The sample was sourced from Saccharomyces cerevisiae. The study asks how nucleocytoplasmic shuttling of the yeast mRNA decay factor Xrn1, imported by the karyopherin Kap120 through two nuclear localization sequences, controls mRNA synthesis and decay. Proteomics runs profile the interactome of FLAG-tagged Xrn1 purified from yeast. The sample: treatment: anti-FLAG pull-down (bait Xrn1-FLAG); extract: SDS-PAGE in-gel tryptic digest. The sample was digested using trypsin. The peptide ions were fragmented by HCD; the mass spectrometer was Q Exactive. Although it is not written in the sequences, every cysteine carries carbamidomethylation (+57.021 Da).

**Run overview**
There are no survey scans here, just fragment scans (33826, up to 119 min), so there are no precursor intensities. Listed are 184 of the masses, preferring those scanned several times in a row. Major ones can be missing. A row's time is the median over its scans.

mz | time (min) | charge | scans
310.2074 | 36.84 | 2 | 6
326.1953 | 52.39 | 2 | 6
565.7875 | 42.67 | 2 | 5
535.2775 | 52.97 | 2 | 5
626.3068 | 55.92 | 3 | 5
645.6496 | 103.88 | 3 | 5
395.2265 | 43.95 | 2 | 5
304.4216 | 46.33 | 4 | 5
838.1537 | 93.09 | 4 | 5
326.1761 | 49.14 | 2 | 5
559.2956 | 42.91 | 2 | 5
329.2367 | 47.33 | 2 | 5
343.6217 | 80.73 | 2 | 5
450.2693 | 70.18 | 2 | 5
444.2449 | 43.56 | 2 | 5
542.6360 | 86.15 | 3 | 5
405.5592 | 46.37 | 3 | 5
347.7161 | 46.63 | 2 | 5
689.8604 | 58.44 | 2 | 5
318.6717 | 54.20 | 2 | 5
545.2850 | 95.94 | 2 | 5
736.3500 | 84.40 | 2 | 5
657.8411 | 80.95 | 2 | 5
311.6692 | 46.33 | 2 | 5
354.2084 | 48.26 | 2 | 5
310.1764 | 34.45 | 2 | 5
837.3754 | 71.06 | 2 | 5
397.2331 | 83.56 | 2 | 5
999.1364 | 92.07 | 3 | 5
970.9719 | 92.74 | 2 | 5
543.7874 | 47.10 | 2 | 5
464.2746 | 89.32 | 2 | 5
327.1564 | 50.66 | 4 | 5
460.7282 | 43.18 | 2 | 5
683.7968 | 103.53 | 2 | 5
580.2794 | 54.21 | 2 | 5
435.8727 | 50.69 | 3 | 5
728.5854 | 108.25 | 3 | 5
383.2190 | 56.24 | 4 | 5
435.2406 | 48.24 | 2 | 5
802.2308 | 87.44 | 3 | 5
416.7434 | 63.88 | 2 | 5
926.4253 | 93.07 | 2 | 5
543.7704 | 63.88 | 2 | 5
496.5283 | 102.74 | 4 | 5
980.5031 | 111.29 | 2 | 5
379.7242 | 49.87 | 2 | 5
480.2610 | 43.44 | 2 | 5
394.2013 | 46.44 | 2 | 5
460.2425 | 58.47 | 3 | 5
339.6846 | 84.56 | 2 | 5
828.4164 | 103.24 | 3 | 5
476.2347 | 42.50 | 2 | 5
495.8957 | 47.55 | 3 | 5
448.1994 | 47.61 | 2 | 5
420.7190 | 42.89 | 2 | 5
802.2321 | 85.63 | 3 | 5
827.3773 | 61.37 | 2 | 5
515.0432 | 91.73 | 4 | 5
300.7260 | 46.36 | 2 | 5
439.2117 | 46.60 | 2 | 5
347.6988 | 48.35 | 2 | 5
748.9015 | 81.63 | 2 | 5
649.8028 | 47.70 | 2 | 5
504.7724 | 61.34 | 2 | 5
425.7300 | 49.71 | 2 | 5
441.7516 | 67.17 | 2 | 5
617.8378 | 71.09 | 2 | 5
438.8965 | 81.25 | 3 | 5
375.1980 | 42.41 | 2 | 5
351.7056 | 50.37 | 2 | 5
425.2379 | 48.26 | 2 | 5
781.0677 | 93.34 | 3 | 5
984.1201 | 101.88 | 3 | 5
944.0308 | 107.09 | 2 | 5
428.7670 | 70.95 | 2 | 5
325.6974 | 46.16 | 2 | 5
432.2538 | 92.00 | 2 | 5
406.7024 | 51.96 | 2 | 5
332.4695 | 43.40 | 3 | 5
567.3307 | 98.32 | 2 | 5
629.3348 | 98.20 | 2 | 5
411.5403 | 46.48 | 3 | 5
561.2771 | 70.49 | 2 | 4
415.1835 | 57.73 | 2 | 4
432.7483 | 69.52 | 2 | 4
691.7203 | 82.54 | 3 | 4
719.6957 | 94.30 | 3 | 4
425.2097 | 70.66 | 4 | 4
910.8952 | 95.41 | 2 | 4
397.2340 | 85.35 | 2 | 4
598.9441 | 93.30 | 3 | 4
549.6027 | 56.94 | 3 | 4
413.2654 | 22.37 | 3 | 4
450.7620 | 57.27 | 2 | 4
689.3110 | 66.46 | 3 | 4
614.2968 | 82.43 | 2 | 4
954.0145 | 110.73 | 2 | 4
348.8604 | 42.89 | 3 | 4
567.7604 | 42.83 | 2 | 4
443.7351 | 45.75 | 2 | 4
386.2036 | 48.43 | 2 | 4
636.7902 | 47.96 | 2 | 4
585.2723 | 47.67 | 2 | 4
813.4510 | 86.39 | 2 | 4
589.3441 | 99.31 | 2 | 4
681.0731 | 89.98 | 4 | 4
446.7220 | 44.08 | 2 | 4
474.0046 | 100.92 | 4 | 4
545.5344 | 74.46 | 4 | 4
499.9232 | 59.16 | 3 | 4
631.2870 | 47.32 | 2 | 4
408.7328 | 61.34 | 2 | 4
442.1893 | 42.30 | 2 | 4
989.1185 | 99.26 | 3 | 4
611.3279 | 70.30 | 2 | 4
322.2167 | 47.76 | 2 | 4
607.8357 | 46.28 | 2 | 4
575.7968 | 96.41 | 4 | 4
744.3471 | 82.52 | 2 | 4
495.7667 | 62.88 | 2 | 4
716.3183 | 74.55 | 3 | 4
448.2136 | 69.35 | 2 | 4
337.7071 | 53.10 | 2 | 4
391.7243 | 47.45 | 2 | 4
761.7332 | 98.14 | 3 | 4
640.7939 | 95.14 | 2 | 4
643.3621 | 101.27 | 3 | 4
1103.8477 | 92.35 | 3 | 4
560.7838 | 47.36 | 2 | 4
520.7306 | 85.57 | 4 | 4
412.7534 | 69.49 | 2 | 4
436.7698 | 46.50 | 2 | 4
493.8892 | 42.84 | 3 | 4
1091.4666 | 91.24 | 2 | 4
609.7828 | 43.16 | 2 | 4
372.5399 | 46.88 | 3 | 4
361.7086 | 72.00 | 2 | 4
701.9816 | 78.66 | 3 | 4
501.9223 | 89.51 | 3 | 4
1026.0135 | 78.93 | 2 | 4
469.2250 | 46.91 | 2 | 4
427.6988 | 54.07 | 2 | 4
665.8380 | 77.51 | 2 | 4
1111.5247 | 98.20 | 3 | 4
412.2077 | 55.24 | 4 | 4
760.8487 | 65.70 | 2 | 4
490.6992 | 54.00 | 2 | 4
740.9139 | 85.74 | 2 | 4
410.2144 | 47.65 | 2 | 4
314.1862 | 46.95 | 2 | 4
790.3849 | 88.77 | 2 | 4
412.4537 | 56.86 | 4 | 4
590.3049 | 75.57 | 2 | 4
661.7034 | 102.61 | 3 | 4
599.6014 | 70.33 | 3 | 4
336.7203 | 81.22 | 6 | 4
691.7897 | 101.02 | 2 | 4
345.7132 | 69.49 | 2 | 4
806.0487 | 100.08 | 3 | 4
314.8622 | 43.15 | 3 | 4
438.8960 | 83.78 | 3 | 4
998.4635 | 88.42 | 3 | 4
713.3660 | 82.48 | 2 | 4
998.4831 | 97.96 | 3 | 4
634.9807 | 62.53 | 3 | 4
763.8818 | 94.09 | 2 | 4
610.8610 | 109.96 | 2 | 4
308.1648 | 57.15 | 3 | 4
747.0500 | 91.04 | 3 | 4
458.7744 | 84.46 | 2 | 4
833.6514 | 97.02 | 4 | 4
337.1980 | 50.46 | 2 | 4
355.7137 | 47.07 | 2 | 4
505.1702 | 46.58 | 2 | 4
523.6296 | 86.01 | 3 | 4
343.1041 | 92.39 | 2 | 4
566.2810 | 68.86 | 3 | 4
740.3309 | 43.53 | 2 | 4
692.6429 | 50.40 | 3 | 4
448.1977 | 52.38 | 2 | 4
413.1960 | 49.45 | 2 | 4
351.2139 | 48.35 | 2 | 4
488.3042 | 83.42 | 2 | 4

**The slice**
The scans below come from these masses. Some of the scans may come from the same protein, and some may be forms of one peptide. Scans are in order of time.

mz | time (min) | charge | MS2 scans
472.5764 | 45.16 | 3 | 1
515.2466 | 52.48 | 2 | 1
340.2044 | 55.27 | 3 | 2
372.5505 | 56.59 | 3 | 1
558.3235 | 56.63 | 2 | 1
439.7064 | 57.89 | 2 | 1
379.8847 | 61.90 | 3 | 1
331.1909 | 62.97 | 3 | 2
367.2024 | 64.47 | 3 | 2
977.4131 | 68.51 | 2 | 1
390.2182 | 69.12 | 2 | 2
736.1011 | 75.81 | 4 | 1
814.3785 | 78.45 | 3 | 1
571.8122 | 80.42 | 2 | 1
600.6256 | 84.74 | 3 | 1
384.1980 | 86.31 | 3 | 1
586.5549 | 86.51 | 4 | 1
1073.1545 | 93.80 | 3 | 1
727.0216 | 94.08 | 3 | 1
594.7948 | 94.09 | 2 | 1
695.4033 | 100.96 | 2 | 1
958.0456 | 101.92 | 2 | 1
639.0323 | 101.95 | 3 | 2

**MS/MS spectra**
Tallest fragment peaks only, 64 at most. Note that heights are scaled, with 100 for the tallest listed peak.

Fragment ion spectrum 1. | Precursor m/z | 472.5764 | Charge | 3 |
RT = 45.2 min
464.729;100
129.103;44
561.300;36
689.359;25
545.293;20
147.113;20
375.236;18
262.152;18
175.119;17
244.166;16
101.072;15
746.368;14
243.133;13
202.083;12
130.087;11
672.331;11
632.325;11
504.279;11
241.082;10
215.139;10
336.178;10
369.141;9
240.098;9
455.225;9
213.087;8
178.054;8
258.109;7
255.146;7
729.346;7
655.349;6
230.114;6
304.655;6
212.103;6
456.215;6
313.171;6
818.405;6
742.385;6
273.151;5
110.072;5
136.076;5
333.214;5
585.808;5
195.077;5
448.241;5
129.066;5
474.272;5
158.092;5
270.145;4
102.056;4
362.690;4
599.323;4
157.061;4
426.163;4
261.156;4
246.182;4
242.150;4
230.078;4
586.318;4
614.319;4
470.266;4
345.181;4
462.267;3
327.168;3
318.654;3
Rank 1: LKDNQANSPDSVK, 99%
Source protein: Endonuclease CUE2 (CUE2, P36075)
Assigned peaks: immonium Q = 101.072, y1-H2O = 129.103, y1-NH3 = 130.087, y1 = 147.113, y2 = 246.182, y5++ = 273.151, b6-NH3++ = 327.168, y3 = 333.214, y4 = 448.241, y5 = 545.293, y6-H2O = 614.319, y6 = 632.325, y7-NH3 = 729.346, y7 = 746.368

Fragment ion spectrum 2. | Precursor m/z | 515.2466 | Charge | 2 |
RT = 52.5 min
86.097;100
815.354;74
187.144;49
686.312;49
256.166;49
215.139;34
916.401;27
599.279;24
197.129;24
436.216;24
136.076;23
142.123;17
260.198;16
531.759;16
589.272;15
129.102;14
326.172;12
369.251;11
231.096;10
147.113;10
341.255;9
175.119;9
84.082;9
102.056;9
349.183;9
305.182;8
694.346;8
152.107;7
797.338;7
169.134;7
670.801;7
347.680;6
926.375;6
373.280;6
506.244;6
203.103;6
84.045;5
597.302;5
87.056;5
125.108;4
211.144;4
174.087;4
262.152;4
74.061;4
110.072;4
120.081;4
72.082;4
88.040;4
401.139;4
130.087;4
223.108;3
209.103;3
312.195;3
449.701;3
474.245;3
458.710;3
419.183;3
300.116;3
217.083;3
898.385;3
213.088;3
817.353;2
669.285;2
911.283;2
Rank 1: LTESYSSSR, 99%
Source protein: Ubiquitin-activating enzyme E1 1 (UBA1, P22515)
Assigned peaks: immonium T = 74.061, immonium E-H2O = 84.045, immonium L/I = 86.097, immonium E = 102.056, immonium Y = 136.076, y1 = 175.119, a2 = 187.144, b2-H2O = 197.129, internal TE-CO = 203.103, internal TE-H2O = 213.088, b2 = 215.139, internal ES = 217.083, internal TE = 231.096, y2 = 262.152, b3-H2O = 326.172, y3 = 349.183, y4 = 436.216, y8-H2O++ = 449.701, y8++ = 458.710, prec-H2O++ = 506.244, y5 = 599.279, y6-NH3 = 669.285, y6 = 686.312, y7-H2O = 797.338, y7 = 815.354, y8-H2O = 898.385, y8 = 916.401

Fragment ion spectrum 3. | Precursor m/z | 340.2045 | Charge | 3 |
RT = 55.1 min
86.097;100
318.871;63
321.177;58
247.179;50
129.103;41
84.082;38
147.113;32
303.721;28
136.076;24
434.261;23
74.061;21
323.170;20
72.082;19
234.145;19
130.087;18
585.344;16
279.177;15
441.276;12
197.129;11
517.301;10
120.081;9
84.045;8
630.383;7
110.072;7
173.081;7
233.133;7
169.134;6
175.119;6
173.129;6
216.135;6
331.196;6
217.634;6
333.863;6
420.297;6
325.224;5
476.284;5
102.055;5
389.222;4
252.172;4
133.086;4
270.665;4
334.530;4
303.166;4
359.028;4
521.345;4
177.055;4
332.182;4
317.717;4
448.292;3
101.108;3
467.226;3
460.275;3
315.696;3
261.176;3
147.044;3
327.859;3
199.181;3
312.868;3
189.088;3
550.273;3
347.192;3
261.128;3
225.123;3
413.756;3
Rank 1: M(ox)IKPVISSK, 99%
Source protein: T-complex protein 1 subunit theta (CCT8, P47079)
Assigned peaks: immonium V = 72.082, y1++ = 74.061, immonium K-NH3 = 84.082, immonium L/I = 86.097, immonium K = 101.108, y1-H2O = 129.103, y1-NH3 = 130.087, y1 = 147.113, b2-CH4SO = 197.129, y2-H2O = 216.135, y4++ = 217.634, a2 = 233.133, y2 = 234.145, b2 = 261.128, y3-H2O = 303.166, y6++ = 315.696, prec-CH4SO+++ = 318.871, y3 = 321.177, b3-CH4SO = 325.224, prec-NH3+++ = 334.530, b3 = 389.222, y4 = 434.261, b5-CH4SO = 521.345, b5 = 585.344, y6 = 630.383

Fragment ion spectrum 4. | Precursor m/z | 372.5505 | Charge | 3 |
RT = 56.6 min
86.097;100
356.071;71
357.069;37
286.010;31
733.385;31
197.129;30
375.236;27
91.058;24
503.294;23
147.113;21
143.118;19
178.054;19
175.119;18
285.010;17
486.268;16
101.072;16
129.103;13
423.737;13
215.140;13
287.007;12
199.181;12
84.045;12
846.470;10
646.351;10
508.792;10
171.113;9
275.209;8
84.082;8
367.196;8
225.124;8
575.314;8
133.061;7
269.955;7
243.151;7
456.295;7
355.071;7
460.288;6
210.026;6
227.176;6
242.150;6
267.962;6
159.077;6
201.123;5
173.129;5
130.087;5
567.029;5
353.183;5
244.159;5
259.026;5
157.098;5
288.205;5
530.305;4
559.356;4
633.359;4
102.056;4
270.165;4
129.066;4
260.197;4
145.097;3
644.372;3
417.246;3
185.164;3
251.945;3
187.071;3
Rank 1: VGIISAGQDKK, 90%
Source protein: Ribosome biogenesis protein YTM1 (YTM1, Q12024)
Assigned peaks: immonium Q-NH3 = 84.045, immonium K-NH3 = 84.082, immonium L/I = 86.097, immonium Q = 101.072, a2 = 129.103, y1-NH3 = 130.087, y1 = 147.113, b2 = 157.098, y2 = 275.209, y7++ = 367.196, y8++ = 423.737, y10++ = 508.792, y5 = 575.314, y6 = 646.351, y7 = 733.385, y8 = 846.470

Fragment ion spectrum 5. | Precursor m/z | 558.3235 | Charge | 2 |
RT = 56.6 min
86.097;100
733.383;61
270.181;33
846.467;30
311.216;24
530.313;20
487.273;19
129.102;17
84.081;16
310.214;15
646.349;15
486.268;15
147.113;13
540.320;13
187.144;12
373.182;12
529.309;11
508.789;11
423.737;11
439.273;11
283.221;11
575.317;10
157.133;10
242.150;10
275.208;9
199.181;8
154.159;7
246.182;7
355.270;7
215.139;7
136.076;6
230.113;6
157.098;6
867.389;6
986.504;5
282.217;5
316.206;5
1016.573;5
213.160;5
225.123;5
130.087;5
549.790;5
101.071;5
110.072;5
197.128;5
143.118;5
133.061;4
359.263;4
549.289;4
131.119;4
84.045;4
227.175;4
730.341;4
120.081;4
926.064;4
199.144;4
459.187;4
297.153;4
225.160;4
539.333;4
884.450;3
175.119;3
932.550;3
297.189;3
The same neutral mass as scan 4, at another charge and at about the same time. Recurring here: that scan's y1, y2, y5, y6, y7, y8, y8++ and y10++.
Rank 1: VGIISAGQDKK, 99%
Source protein: Ribosome biogenesis protein YTM1 (YTM1, Q12024)
Assigned peaks: immonium Q-NH3 = 84.045, immonium K-NH3 = 84.081, immonium L/I = 86.097, immonium Q = 101.071, a2 = 129.102, y1-NH3 = 130.087, y1 = 147.113, b2 = 157.098, internal II-CO = 199.181, internal II = 227.175, b3 = 270.181, y2 = 275.208, y8++ = 423.737, y10++ = 508.789, y5 = 575.317, y6 = 646.349, y7 = 733.383, y8 = 846.467, y10 = 1016.573

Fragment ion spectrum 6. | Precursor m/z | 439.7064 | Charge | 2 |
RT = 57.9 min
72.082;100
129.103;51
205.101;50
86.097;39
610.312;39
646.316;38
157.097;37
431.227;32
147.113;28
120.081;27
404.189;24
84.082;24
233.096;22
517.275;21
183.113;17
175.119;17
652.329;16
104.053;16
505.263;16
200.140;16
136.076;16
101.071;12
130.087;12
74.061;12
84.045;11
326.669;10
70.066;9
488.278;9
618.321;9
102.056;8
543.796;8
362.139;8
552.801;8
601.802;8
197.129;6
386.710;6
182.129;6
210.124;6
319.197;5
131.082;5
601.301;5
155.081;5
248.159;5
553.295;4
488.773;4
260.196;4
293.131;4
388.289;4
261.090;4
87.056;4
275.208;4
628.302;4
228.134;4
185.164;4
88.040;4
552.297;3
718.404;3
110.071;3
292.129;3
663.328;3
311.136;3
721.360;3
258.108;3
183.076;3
Rank 1: TMEIGGDR, 98%
Source protein: T-complex protein 1 subunit theta (CCT8, P47079)
Assigned peaks: a1 = 74.061, immonium E-H2O = 84.045, immonium L/I = 86.097, immonium D = 88.040, immonium E = 102.056, immonium M = 104.053, y1 = 175.119, a2 = 205.101, internal IGG = 228.134, b2 = 233.096, b3 = 362.139, y4 = 404.189, y5 = 517.275, y6-H2O = 628.302, y6 = 646.316

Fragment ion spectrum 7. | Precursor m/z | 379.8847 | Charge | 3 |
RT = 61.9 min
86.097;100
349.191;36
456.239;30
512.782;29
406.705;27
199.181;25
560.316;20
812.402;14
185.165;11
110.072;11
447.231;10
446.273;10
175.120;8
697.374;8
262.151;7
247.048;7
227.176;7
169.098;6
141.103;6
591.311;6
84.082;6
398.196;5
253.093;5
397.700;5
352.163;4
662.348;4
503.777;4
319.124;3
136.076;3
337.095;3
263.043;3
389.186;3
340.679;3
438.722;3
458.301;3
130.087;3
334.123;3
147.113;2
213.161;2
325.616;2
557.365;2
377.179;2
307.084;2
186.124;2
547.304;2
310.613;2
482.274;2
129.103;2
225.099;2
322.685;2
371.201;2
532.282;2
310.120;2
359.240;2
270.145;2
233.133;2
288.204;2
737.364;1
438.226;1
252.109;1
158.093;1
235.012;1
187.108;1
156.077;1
Rank 1: ILVDHNSALR, 99%
Source protein: Cell division control protein 73 (CDC73, Q06697)
Assigned peaks: immonium L/I = 86.097, immonium H = 110.072, y1-NH3 = 158.093, y1 = 175.120, internal LV-CO = 185.165, a2 = 199.181, internal LV = 213.161, internal DH-CO = 225.099, b2 = 227.176, internal HN = 252.109, internal DH = 253.093, y2 = 288.204, y6-NH3++ = 340.679, y6++ = 349.191, internal VDH = 352.163, y3 = 359.240, y7-H2O++ = 397.700, y7-NH3++ = 398.196, y7++ = 406.705, y4 = 446.273, y8-H2O++ = 447.231, y8++ = 456.239, y9-H2O++ = 503.777, y9++ = 512.782, y5 = 560.316, y6 = 697.374, y7 = 812.402

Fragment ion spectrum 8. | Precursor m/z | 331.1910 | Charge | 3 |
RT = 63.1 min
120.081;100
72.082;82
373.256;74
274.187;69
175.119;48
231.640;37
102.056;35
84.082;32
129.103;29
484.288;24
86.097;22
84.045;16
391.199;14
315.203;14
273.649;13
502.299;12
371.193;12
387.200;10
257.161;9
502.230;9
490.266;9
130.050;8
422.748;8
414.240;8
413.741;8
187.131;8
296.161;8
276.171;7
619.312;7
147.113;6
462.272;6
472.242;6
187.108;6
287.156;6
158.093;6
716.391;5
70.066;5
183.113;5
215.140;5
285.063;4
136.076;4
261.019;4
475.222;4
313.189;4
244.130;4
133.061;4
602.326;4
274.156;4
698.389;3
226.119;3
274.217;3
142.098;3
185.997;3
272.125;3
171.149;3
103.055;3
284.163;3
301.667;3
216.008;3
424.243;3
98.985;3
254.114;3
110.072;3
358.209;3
Rank 1: FKDVEVVR, 99%
Source protein: Cell division control protein 73 (CDC73, Q06697)
Assigned peaks: immonium V = 72.082, immonium E-H2O = 84.045, immonium K-NH3 = 84.082, immonium E = 102.056, immonium F = 120.081, y1-NH3 = 158.093, y1 = 175.119, y3++ = 187.131, internal KD = 244.130, y2-NH3 = 257.161, y2 = 274.187, b2 = 276.171, y3 = 373.256, b3 = 391.199, y7-H2O++ = 413.741, y7-H2O++ M+1 = 414.240, y7++ = 422.748, a4 = 462.272, internal KDVE = 472.242, y4-H2O = 484.288, b4 = 490.266, y4 = 502.299, b5 = 619.312, y6-H2O = 698.389, y6 = 716.391

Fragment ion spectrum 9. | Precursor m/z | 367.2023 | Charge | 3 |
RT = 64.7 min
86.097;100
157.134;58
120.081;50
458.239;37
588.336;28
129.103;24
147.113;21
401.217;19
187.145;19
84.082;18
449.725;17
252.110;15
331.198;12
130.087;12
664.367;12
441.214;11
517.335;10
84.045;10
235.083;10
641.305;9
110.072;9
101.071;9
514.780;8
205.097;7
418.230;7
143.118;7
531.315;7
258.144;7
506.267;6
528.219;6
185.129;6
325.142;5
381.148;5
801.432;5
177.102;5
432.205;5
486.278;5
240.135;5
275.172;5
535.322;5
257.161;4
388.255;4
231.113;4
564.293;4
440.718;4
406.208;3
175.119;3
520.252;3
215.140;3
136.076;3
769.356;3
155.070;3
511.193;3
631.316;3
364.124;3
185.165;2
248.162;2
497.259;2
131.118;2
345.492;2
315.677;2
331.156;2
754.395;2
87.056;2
Rank 1: AINHEFLQK, 99%
Source protein: Endonuclease CUE2 (CUE2, P36075)
Assigned peaks: immonium E-H2O = 84.045, immonium K-NH3 = 84.082, immonium L/I = 86.097, immonium N = 87.056, immonium Q = 101.071, immonium H = 110.072, immonium F = 120.081, y1-H2O = 129.103, y1-NH3 = 130.087, y1 = 147.113, a2 = 157.134, b2 = 185.129, internal NH = 252.110, y2-H2O = 257.161, y2-NH3 = 258.144, y2 = 275.172, y3 = 388.255, y6++ = 401.217, y7-NH3++ = 449.725, y7++ = 458.239, y8-NH3++ = 506.267, y8++ = 514.780, internal NHEF = 528.219, y4 = 535.322, y5 = 664.367, y6 = 801.432

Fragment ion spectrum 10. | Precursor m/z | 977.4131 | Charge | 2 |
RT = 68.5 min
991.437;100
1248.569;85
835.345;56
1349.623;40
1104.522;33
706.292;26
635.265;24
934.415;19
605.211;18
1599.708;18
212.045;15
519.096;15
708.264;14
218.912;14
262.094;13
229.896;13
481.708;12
Rank 1: DSGEDTTGSLGVEASEEDR, 90%
Source protein: 20S-pre-rRNA D-site endonuclease NOB1 (NOB1, Q08444)
Assigned peaks: b6 = 605.211, y5 = 635.265, y7 = 835.345, y8 = 934.415, y9 = 991.437, y10 = 1104.522, y12 = 1248.569, y13 = 1349.623

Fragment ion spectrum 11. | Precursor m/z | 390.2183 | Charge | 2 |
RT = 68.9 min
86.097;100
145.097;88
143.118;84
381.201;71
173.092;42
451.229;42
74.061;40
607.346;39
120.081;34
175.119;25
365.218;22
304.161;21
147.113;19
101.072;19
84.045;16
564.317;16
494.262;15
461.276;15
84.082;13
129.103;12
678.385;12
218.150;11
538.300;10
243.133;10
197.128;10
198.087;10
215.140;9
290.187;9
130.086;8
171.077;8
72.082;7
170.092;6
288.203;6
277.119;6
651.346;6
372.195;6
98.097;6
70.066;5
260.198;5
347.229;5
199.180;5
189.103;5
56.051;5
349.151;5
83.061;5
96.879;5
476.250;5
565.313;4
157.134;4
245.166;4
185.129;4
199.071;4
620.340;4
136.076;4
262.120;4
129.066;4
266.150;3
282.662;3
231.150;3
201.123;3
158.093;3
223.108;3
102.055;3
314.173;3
Rank 1: TALEFAK, 99%
Source protein: Inosine-5'-monophosphate dehydrogenase 3 (IMD3, P50095)
Assigned peaks: a1 = 74.061, immonium E-H2O = 84.045, immonium K-NH3 = 84.082, immonium L/I = 86.097, immonium E = 102.055, immonium F = 120.081, y1-H2O = 129.103, y1-NH3 = 130.086, a2 = 145.097, y1 = 147.113, internal AL-CO = 157.134, b2 = 173.092, internal AL = 185.129, y2-NH3 = 201.123, internal LE-CO = 215.140, y2 = 218.150, internal LE = 243.133, internal EF = 277.119, internal ALE = 314.173, y3 = 365.218, y4-H2O = 476.250, y4 = 494.262, y5 = 607.346, y6 = 678.385

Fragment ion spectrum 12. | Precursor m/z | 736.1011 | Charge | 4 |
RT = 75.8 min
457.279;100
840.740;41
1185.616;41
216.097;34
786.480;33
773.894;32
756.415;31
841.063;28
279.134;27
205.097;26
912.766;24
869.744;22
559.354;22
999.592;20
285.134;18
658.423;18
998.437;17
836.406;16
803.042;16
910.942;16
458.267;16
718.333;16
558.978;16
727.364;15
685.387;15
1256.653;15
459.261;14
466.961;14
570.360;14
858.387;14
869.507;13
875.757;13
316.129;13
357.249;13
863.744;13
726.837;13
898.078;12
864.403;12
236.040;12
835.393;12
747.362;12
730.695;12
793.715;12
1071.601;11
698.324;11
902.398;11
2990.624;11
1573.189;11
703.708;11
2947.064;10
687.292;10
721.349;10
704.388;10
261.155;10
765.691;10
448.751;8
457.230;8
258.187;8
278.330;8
Rank 1: unassigned

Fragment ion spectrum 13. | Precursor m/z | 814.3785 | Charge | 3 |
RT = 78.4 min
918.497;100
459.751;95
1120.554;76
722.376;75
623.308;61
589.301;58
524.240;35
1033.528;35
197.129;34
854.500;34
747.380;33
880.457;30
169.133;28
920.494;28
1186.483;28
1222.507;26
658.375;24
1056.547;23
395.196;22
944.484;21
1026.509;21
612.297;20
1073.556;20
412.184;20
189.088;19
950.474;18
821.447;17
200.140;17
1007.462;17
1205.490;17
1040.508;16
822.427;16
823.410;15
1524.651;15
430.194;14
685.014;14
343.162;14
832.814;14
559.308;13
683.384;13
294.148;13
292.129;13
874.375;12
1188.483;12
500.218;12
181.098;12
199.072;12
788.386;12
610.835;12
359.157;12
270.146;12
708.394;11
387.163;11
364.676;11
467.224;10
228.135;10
Rank 1: STTSASLENDSEVSDPVVVETM(ox)K, 99%
Source protein: Cell division control protein 73 (CDC73, Q06697)
Assigned peaks: internal PV-CO = 169.133, b2 = 189.088, internal PV = 197.129, y2 = 294.148, b4-H2O = 359.157, y3 = 395.196, b5-H2O = 430.194, y8++ = 459.751, y4 = 524.240, y5-CH4SO = 559.308, y5 = 623.308, y6-CH4SO = 658.375, y6 = 722.376, y7 = 821.447, y8-CH4SO = 854.500, b9-NH3 = 874.375, y8 = 918.497, y9 = 1033.528, y10 = 1120.554, b12-NH3 = 1205.490, b12 = 1222.507

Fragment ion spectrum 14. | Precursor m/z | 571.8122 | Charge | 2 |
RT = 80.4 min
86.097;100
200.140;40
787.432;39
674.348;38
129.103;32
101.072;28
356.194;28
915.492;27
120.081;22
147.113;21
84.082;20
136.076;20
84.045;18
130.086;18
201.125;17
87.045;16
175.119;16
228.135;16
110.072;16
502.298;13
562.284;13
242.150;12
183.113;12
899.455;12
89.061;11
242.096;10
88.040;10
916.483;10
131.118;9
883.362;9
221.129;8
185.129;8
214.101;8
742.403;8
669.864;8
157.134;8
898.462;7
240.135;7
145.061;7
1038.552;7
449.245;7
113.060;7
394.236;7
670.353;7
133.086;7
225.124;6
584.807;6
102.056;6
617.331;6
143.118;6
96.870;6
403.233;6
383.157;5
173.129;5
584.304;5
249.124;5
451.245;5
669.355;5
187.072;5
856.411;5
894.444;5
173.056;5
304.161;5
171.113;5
Rank 1: NLQIGDVVER, 99%
Source protein: DNA-directed RNA polymerase III subunit RPC1 (RPO31, P04051)
Assigned peaks: immonium E-H2O = 84.045, immonium L/I = 86.097, immonium D = 88.040, immonium Q = 101.072, immonium E = 102.056, internal IG-CO = 143.118, internal GD-CO = 145.061, internal IG = 171.113, internal GD = 173.056, y1 = 175.119, a2 = 200.140, b2 = 228.135, internal LQ = 242.150, y2 = 304.161, b3 = 356.194, y3 = 403.233, y8-H2O++ = 449.245, y4 = 502.298, y5 = 617.331, y6 = 674.348, y7 = 787.432, y8-NH3 = 898.462, y8 = 915.492

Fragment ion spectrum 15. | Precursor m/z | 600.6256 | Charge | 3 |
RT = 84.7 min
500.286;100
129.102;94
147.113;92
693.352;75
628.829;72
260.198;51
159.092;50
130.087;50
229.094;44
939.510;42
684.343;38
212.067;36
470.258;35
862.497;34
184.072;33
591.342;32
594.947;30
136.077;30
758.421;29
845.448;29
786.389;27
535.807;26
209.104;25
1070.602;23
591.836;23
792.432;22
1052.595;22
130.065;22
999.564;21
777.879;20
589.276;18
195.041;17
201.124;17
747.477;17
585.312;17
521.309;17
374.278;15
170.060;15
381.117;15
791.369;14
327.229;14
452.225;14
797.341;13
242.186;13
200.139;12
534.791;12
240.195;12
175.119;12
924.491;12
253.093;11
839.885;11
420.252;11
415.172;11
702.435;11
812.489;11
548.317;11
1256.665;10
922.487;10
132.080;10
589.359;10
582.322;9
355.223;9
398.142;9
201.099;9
Rank 1: NNWESTNDHIESIIK, 99%
Source protein: Endonuclease CUE2 (CUE2, P36075)
Assigned peaks: y1-H2O = 129.102, y1-NH3 = 130.087, y1 = 147.113, immonium W = 159.092, a2 = 201.099, internal SI = 201.124, b2-NH3 = 212.067, b2 = 229.094, y2-H2O = 242.186, internal DH = 253.093, y2 = 260.198, b3-NH3 = 398.142, b3 = 415.172, y7++ = 420.252, y9++ = 534.791, y10++ = 585.312, y5 = 589.359, prec-NH3+++ = 594.947, y11++ = 628.829, y12-H2O++ = 684.343, y12++ = 693.352, y6 = 702.435, y13-NH3++ = 777.879, y13++ = 786.389

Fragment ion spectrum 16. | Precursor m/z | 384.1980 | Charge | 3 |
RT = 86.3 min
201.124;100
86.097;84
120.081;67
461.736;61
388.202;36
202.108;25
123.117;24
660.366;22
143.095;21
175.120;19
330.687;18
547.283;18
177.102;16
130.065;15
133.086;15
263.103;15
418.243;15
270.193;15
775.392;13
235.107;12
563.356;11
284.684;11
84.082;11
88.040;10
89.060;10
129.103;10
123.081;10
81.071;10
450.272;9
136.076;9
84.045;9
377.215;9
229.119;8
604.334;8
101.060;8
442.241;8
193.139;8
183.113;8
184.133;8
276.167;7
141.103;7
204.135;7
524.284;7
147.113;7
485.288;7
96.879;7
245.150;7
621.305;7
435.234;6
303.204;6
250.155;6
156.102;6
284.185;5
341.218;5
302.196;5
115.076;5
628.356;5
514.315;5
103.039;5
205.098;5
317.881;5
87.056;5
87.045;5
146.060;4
Rank 1: DLFDLEKDR, 99%
Source protein: DNA-directed RNA polymerase III subunit RPC1 (RPO31, P04051)
Assigned peaks: immonium E-H2O = 84.045, immonium K-NH3 = 84.082, immonium L/I = 86.097, a1 = 88.040, immonium F = 120.081, y1 = 175.120, a2 = 201.124, b2 = 229.119, internal FD-CO = 235.107, internal FD = 263.103, y5++ = 330.687, y6++ = 388.202, y3 = 418.243, y7++ = 461.736, y4 = 547.283, y5 = 660.366, y6 = 775.392

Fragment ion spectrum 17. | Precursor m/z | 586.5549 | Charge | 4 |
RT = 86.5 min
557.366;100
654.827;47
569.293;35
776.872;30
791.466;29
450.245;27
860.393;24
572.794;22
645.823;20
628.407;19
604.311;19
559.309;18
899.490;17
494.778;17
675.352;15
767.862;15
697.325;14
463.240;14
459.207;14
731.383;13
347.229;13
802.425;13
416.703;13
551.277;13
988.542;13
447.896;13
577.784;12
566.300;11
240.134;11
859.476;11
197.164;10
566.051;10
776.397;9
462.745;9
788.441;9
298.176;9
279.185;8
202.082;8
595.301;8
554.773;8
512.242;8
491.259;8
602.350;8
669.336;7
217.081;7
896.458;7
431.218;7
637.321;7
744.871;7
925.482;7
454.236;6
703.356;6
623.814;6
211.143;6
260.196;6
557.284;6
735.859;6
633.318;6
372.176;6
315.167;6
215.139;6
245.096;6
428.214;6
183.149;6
Rank 1: EKDELLHVQDTPM(ox)YAPISLK, 90%
Source protein: Ribosome biogenesis protein YTM1 (YTM1, Q12024)
Assigned peaks: b2-H2O = 240.134, y2 = 260.196, y5++ = 279.185, internal PIS = 298.176, y3 = 347.229, y5 = 557.366, b10-H2O++ = 595.301, b10++ = 604.311, y6 = 628.407, b11-H2O++ = 645.823, b11++ = 654.827, b12++ = 703.356, b13-H2O++ = 767.862, b13++ = 776.872, y7 = 791.466

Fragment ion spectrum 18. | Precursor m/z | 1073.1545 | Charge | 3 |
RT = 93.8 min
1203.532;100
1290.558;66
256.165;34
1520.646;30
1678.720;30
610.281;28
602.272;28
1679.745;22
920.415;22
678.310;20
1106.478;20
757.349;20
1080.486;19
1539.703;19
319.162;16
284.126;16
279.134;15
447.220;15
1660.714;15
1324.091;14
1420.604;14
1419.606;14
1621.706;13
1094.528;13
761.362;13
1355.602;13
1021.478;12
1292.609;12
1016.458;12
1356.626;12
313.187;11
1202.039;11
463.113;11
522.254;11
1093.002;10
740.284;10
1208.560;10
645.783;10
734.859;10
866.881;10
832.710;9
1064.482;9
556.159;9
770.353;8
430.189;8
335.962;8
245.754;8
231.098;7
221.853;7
Rank 1: ALALGSSTVM(diox)MGGM(ox)LAGTTESPGEYFYQDGK, 45%; alternatively ALALGSSTVMM(diox)GGM(ox)LAGTTESPGEYFYQDGK, 35%; alternatively anything else, 20%
The peaks do not settle the modification site.
Source protein: Inosine-5'-monophosphate dehydrogenase 3 (IMD3, P50095) (or a close relative), if the peptide is right
Assigned peaks (first sequence): internal TE = 231.098, b3 = 256.165, internal PGE = 284.126, y3 = 319.162, y4-NH3 = 430.189, y4 = 447.220, y10++ = 602.272, y5 = 610.281, y11++ = 645.783, y6 = 757.349, y16-NH3++ = 866.881, y7 = 920.415, b11 = 1094.528, y9 = 1106.478, y10 = 1203.532, b13 = 1208.560, y11 = 1290.558, b14 = 1355.602, y12 = 1419.606, y12 M+1 = 1420.604, y13 = 1520.646, b16 = 1539.703, y14 = 1621.706, y15-H2O = 1660.714, y15 = 1678.720

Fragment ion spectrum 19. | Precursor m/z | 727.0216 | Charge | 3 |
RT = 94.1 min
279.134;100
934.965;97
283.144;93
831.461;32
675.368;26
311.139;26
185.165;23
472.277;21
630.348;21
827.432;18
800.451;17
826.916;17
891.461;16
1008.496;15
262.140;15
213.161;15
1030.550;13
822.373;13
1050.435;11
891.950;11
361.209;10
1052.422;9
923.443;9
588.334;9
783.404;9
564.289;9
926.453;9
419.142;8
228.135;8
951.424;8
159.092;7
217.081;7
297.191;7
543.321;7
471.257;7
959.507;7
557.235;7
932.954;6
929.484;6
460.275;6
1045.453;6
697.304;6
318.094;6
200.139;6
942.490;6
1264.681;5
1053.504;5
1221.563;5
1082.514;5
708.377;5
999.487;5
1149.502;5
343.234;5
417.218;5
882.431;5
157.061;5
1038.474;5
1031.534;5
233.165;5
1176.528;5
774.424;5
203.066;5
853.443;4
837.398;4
Rank 1: YFSESDSVLVAQGVSGAVVDK plus a sodium ion in place of a proton (+21.982 Da), site not determined, 90%
Source protein: Inosine-5'-monophosphate dehydrogenase 3 (IMD3, P50095) (or a close relative)
Assigned peaks: internal VL-CO = 185.165, internal VL = 213.161, internal SE = 217.081, internal GAV = 228.135, y2 = 262.140, a2 = 283.144, b2 = 311.139, y3 = 361.209, y4 = 460.275, y10-H2O++ = 471.257, y6 = 588.334, y7 = 675.368, y8 = 774.424, y16++ = 783.404, y17++ = 826.916, y9 = 831.461, y18-H2O++ = 882.431, y18++ = 891.461, y19-NH3++ = 926.453, y19++ = 934.965, y10-NH3 = 942.490, y10 = 959.507, y20-H2O++ = 999.487, y20++ = 1008.496, y11 = 1030.550, b9 = 1050.435, b10 = 1149.502

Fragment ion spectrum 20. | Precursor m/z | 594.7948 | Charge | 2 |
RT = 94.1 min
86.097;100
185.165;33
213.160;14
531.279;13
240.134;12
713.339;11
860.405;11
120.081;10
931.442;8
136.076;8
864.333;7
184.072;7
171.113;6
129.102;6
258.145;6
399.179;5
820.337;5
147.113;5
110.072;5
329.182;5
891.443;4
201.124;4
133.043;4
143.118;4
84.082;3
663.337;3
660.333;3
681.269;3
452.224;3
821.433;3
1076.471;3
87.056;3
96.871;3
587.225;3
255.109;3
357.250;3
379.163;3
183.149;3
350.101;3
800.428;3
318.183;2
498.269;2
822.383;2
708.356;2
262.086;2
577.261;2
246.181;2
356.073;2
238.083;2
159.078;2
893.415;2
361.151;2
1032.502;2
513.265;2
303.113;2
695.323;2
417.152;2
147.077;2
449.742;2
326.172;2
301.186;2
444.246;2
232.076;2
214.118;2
Rank 1: unidentified

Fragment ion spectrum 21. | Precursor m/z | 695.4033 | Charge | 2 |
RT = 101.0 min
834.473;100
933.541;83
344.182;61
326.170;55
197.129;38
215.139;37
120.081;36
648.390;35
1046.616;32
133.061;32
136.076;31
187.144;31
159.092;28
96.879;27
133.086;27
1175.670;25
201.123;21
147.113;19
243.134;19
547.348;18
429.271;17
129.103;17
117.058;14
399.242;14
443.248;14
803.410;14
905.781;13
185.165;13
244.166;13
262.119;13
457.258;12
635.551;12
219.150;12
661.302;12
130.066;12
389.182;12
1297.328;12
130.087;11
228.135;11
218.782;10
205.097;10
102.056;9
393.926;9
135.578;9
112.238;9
Rank 1: LTEIVWTSSLIK, 99%
Source protein: DNA-directed RNA polymerase III subunit RPC1 (RPO31, P04051)
Assigned peaks: immonium E = 102.056, y1-H2O = 129.103, y1-NH3 = 130.087, y1 = 147.113, immonium W = 159.092, a2 = 187.144, b2-H2O = 197.129, internal SL = 201.123, b2 = 215.139, internal EI = 243.134, b3-H2O = 326.170, b3 = 344.182, internal IVW = 399.242, internal TEIV = 443.248, y5 = 547.348, y6 = 648.390, y7 = 834.473, y8 = 933.541, y9 = 1046.616, y10 = 1175.670

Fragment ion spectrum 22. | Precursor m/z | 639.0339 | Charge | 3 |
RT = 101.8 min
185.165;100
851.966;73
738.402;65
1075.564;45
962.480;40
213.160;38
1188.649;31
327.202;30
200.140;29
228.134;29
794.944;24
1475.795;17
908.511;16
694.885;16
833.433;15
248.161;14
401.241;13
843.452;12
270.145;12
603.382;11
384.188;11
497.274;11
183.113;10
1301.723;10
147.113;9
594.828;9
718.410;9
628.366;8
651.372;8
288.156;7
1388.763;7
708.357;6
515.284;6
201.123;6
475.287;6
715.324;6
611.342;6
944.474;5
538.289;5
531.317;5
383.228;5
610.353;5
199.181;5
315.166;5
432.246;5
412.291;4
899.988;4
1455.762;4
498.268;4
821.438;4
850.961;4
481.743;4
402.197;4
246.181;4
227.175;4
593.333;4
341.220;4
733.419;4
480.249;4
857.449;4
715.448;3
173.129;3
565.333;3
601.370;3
Rank 1: VLNISSLLIEDDKNITK, 99%
Source protein: Endonuclease CUE2 (CUE2, P36075)
Assigned peaks: y1 = 147.113, internal IS-CO = 173.129, internal IS-H2O = 183.113, a2 = 185.165, internal LL-CO = 199.181, internal LN-CO = 200.140, internal IS = 201.123, b2 = 213.160, internal LL = 227.175, internal LN = 228.134, y2 = 248.161, internal ISS-H2O = 270.145, internal ISS = 288.156, internal NIS = 315.166, b3 = 327.202, internal LNI = 341.220, internal ISSL = 401.241, internal NISS = 402.197, y4 = 475.287, y8++ = 481.743, y9++ = 538.289, y10++ = 594.828, y5 = 603.382, y11++ = 651.372, y12++ = 694.885, y6 = 718.410, y13++ = 738.402, y14++ = 794.944, y7 = 833.433, y15-NH3++ = 843.452, y15++ = 851.966, y16-NH3++ = 899.988, y16++ = 908.511, y8-H2O = 944.474, y8 = 962.480, y9 = 1075.564, y10 = 1188.649, y11 = 1301.723, y12 = 1388.763, y13 = 1475.795

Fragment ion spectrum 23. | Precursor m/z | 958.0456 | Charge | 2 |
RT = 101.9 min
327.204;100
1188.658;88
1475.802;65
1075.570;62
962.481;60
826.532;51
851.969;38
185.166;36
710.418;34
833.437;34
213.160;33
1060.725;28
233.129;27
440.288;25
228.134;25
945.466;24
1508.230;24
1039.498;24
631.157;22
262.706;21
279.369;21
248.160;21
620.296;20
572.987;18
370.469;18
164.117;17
Same neutral mass as scan 22, at another charge and at about the same time. The peaks in common include that scan's b3, y2, y7, y8, y9, y10, y13 and y15++.
Rank 1: VLNISSLLIEDDKNITK, 99%
Source protein: Endonuclease CUE2 (CUE2, P36075)
Assigned peaks: a2 = 185.166, b2 = 213.160, internal LN = 228.134, y2 = 248.160, b3 = 327.204, b4 = 440.288, b7-NH3 = 710.418, y7 = 833.437, y15++ = 851.969, y8-NH3 = 945.466, y8 = 962.481, y9 = 1075.570, y10 = 1188.658, y13 = 1475.802

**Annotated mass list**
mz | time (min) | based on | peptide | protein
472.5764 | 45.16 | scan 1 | LKDNQANSPDSVK | CUE2
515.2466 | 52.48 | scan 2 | LTESYSSSR | UBA1
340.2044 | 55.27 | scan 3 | M(ox)IKPVISSK | CCT8
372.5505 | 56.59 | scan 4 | VGIISAGQDKK | YTM1
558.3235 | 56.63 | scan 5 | VGIISAGQDKK | YTM1
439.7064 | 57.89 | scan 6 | TMEIGGDR | CCT8
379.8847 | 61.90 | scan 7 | ILVDHNSALR | CDC73
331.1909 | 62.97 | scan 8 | FKDVEVVR | CDC73
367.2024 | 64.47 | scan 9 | AINHEFLQK | CUE2
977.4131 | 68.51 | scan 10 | DSGEDTTGSLGVEASEEDR | NOB1
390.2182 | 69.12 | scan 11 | TALEFAK | IMD3
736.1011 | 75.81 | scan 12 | unlabelled | -
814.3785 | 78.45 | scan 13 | STTSASLENDSEVSDPVVVETM(ox)K | CDC73
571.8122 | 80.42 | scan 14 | NLQIGDVVER | RPO31
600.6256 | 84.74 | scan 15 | NNWESTNDHIESIIK | CUE2
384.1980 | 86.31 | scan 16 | DLFDLEKDR | RPO31
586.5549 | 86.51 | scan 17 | EKDELLHVQDTPM(ox)YAPISLK | YTM1
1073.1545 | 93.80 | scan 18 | ALALGSSTVM(diox)MGGM(ox)LAGTTESPGEYFYQDGK (only a guess) | IMD3 (or a close relative), if the peptide is right
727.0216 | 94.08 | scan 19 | YFSESDSVLVAQGVSGAVVDK + a sodium ion in place of a proton (+21.982 Da) (site open) | IMD3 (or a close relative)
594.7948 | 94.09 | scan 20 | unlabelled | -
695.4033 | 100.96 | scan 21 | LTEIVWTSSLIK | RPO31
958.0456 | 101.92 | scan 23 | VLNISSLLIEDDKNITK | CUE2
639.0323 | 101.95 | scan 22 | VLNISSLLIEDDKNITK | CUE2

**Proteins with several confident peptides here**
- Scans 1, 9, 15, 22 and 23: 4 peptides of Endonuclease CUE2 (CUE2, P36075). These scans cover residues 102-114, 120-134, 247-255 and 267-283 of its 443 residues.
- Scans 3 and 6: 2 peptides of T-complex protein 1 subunit theta (CCT8, P47079). These scans cover residues 162-170 and 360-367 of its 568 residues.
- Scans 4, 5 and 17: 2 peptides of Ribosome biogenesis protein YTM1 (YTM1, Q12024). These scans cover residues 16-35 and 438-448 of its 460 residues.
- Scans 7, 8 and 13: 3 peptides of Cell division control protein 73 (CDC73, Q06697). These scans cover residues 147-169, 173-182 and 370-377 of its 393 residues.
- Scans 11 and 19: 2 peptides of Inosine-5'-monophosphate dehydrogenase 3 (IMD3, P50095). These scans cover residues 9-15 and 438-458 of its 523 residues. 1 of the peptides could also come from a close relative. Scan 18 may belong here too.
- Scans 14, 16 and 21: 3 peptides of DNA-directed RNA polymerase III subunit RPC1 (RPO31, P04051). These scans cover residues 38-46, 289-300 and 455-464 of its 1460 residues.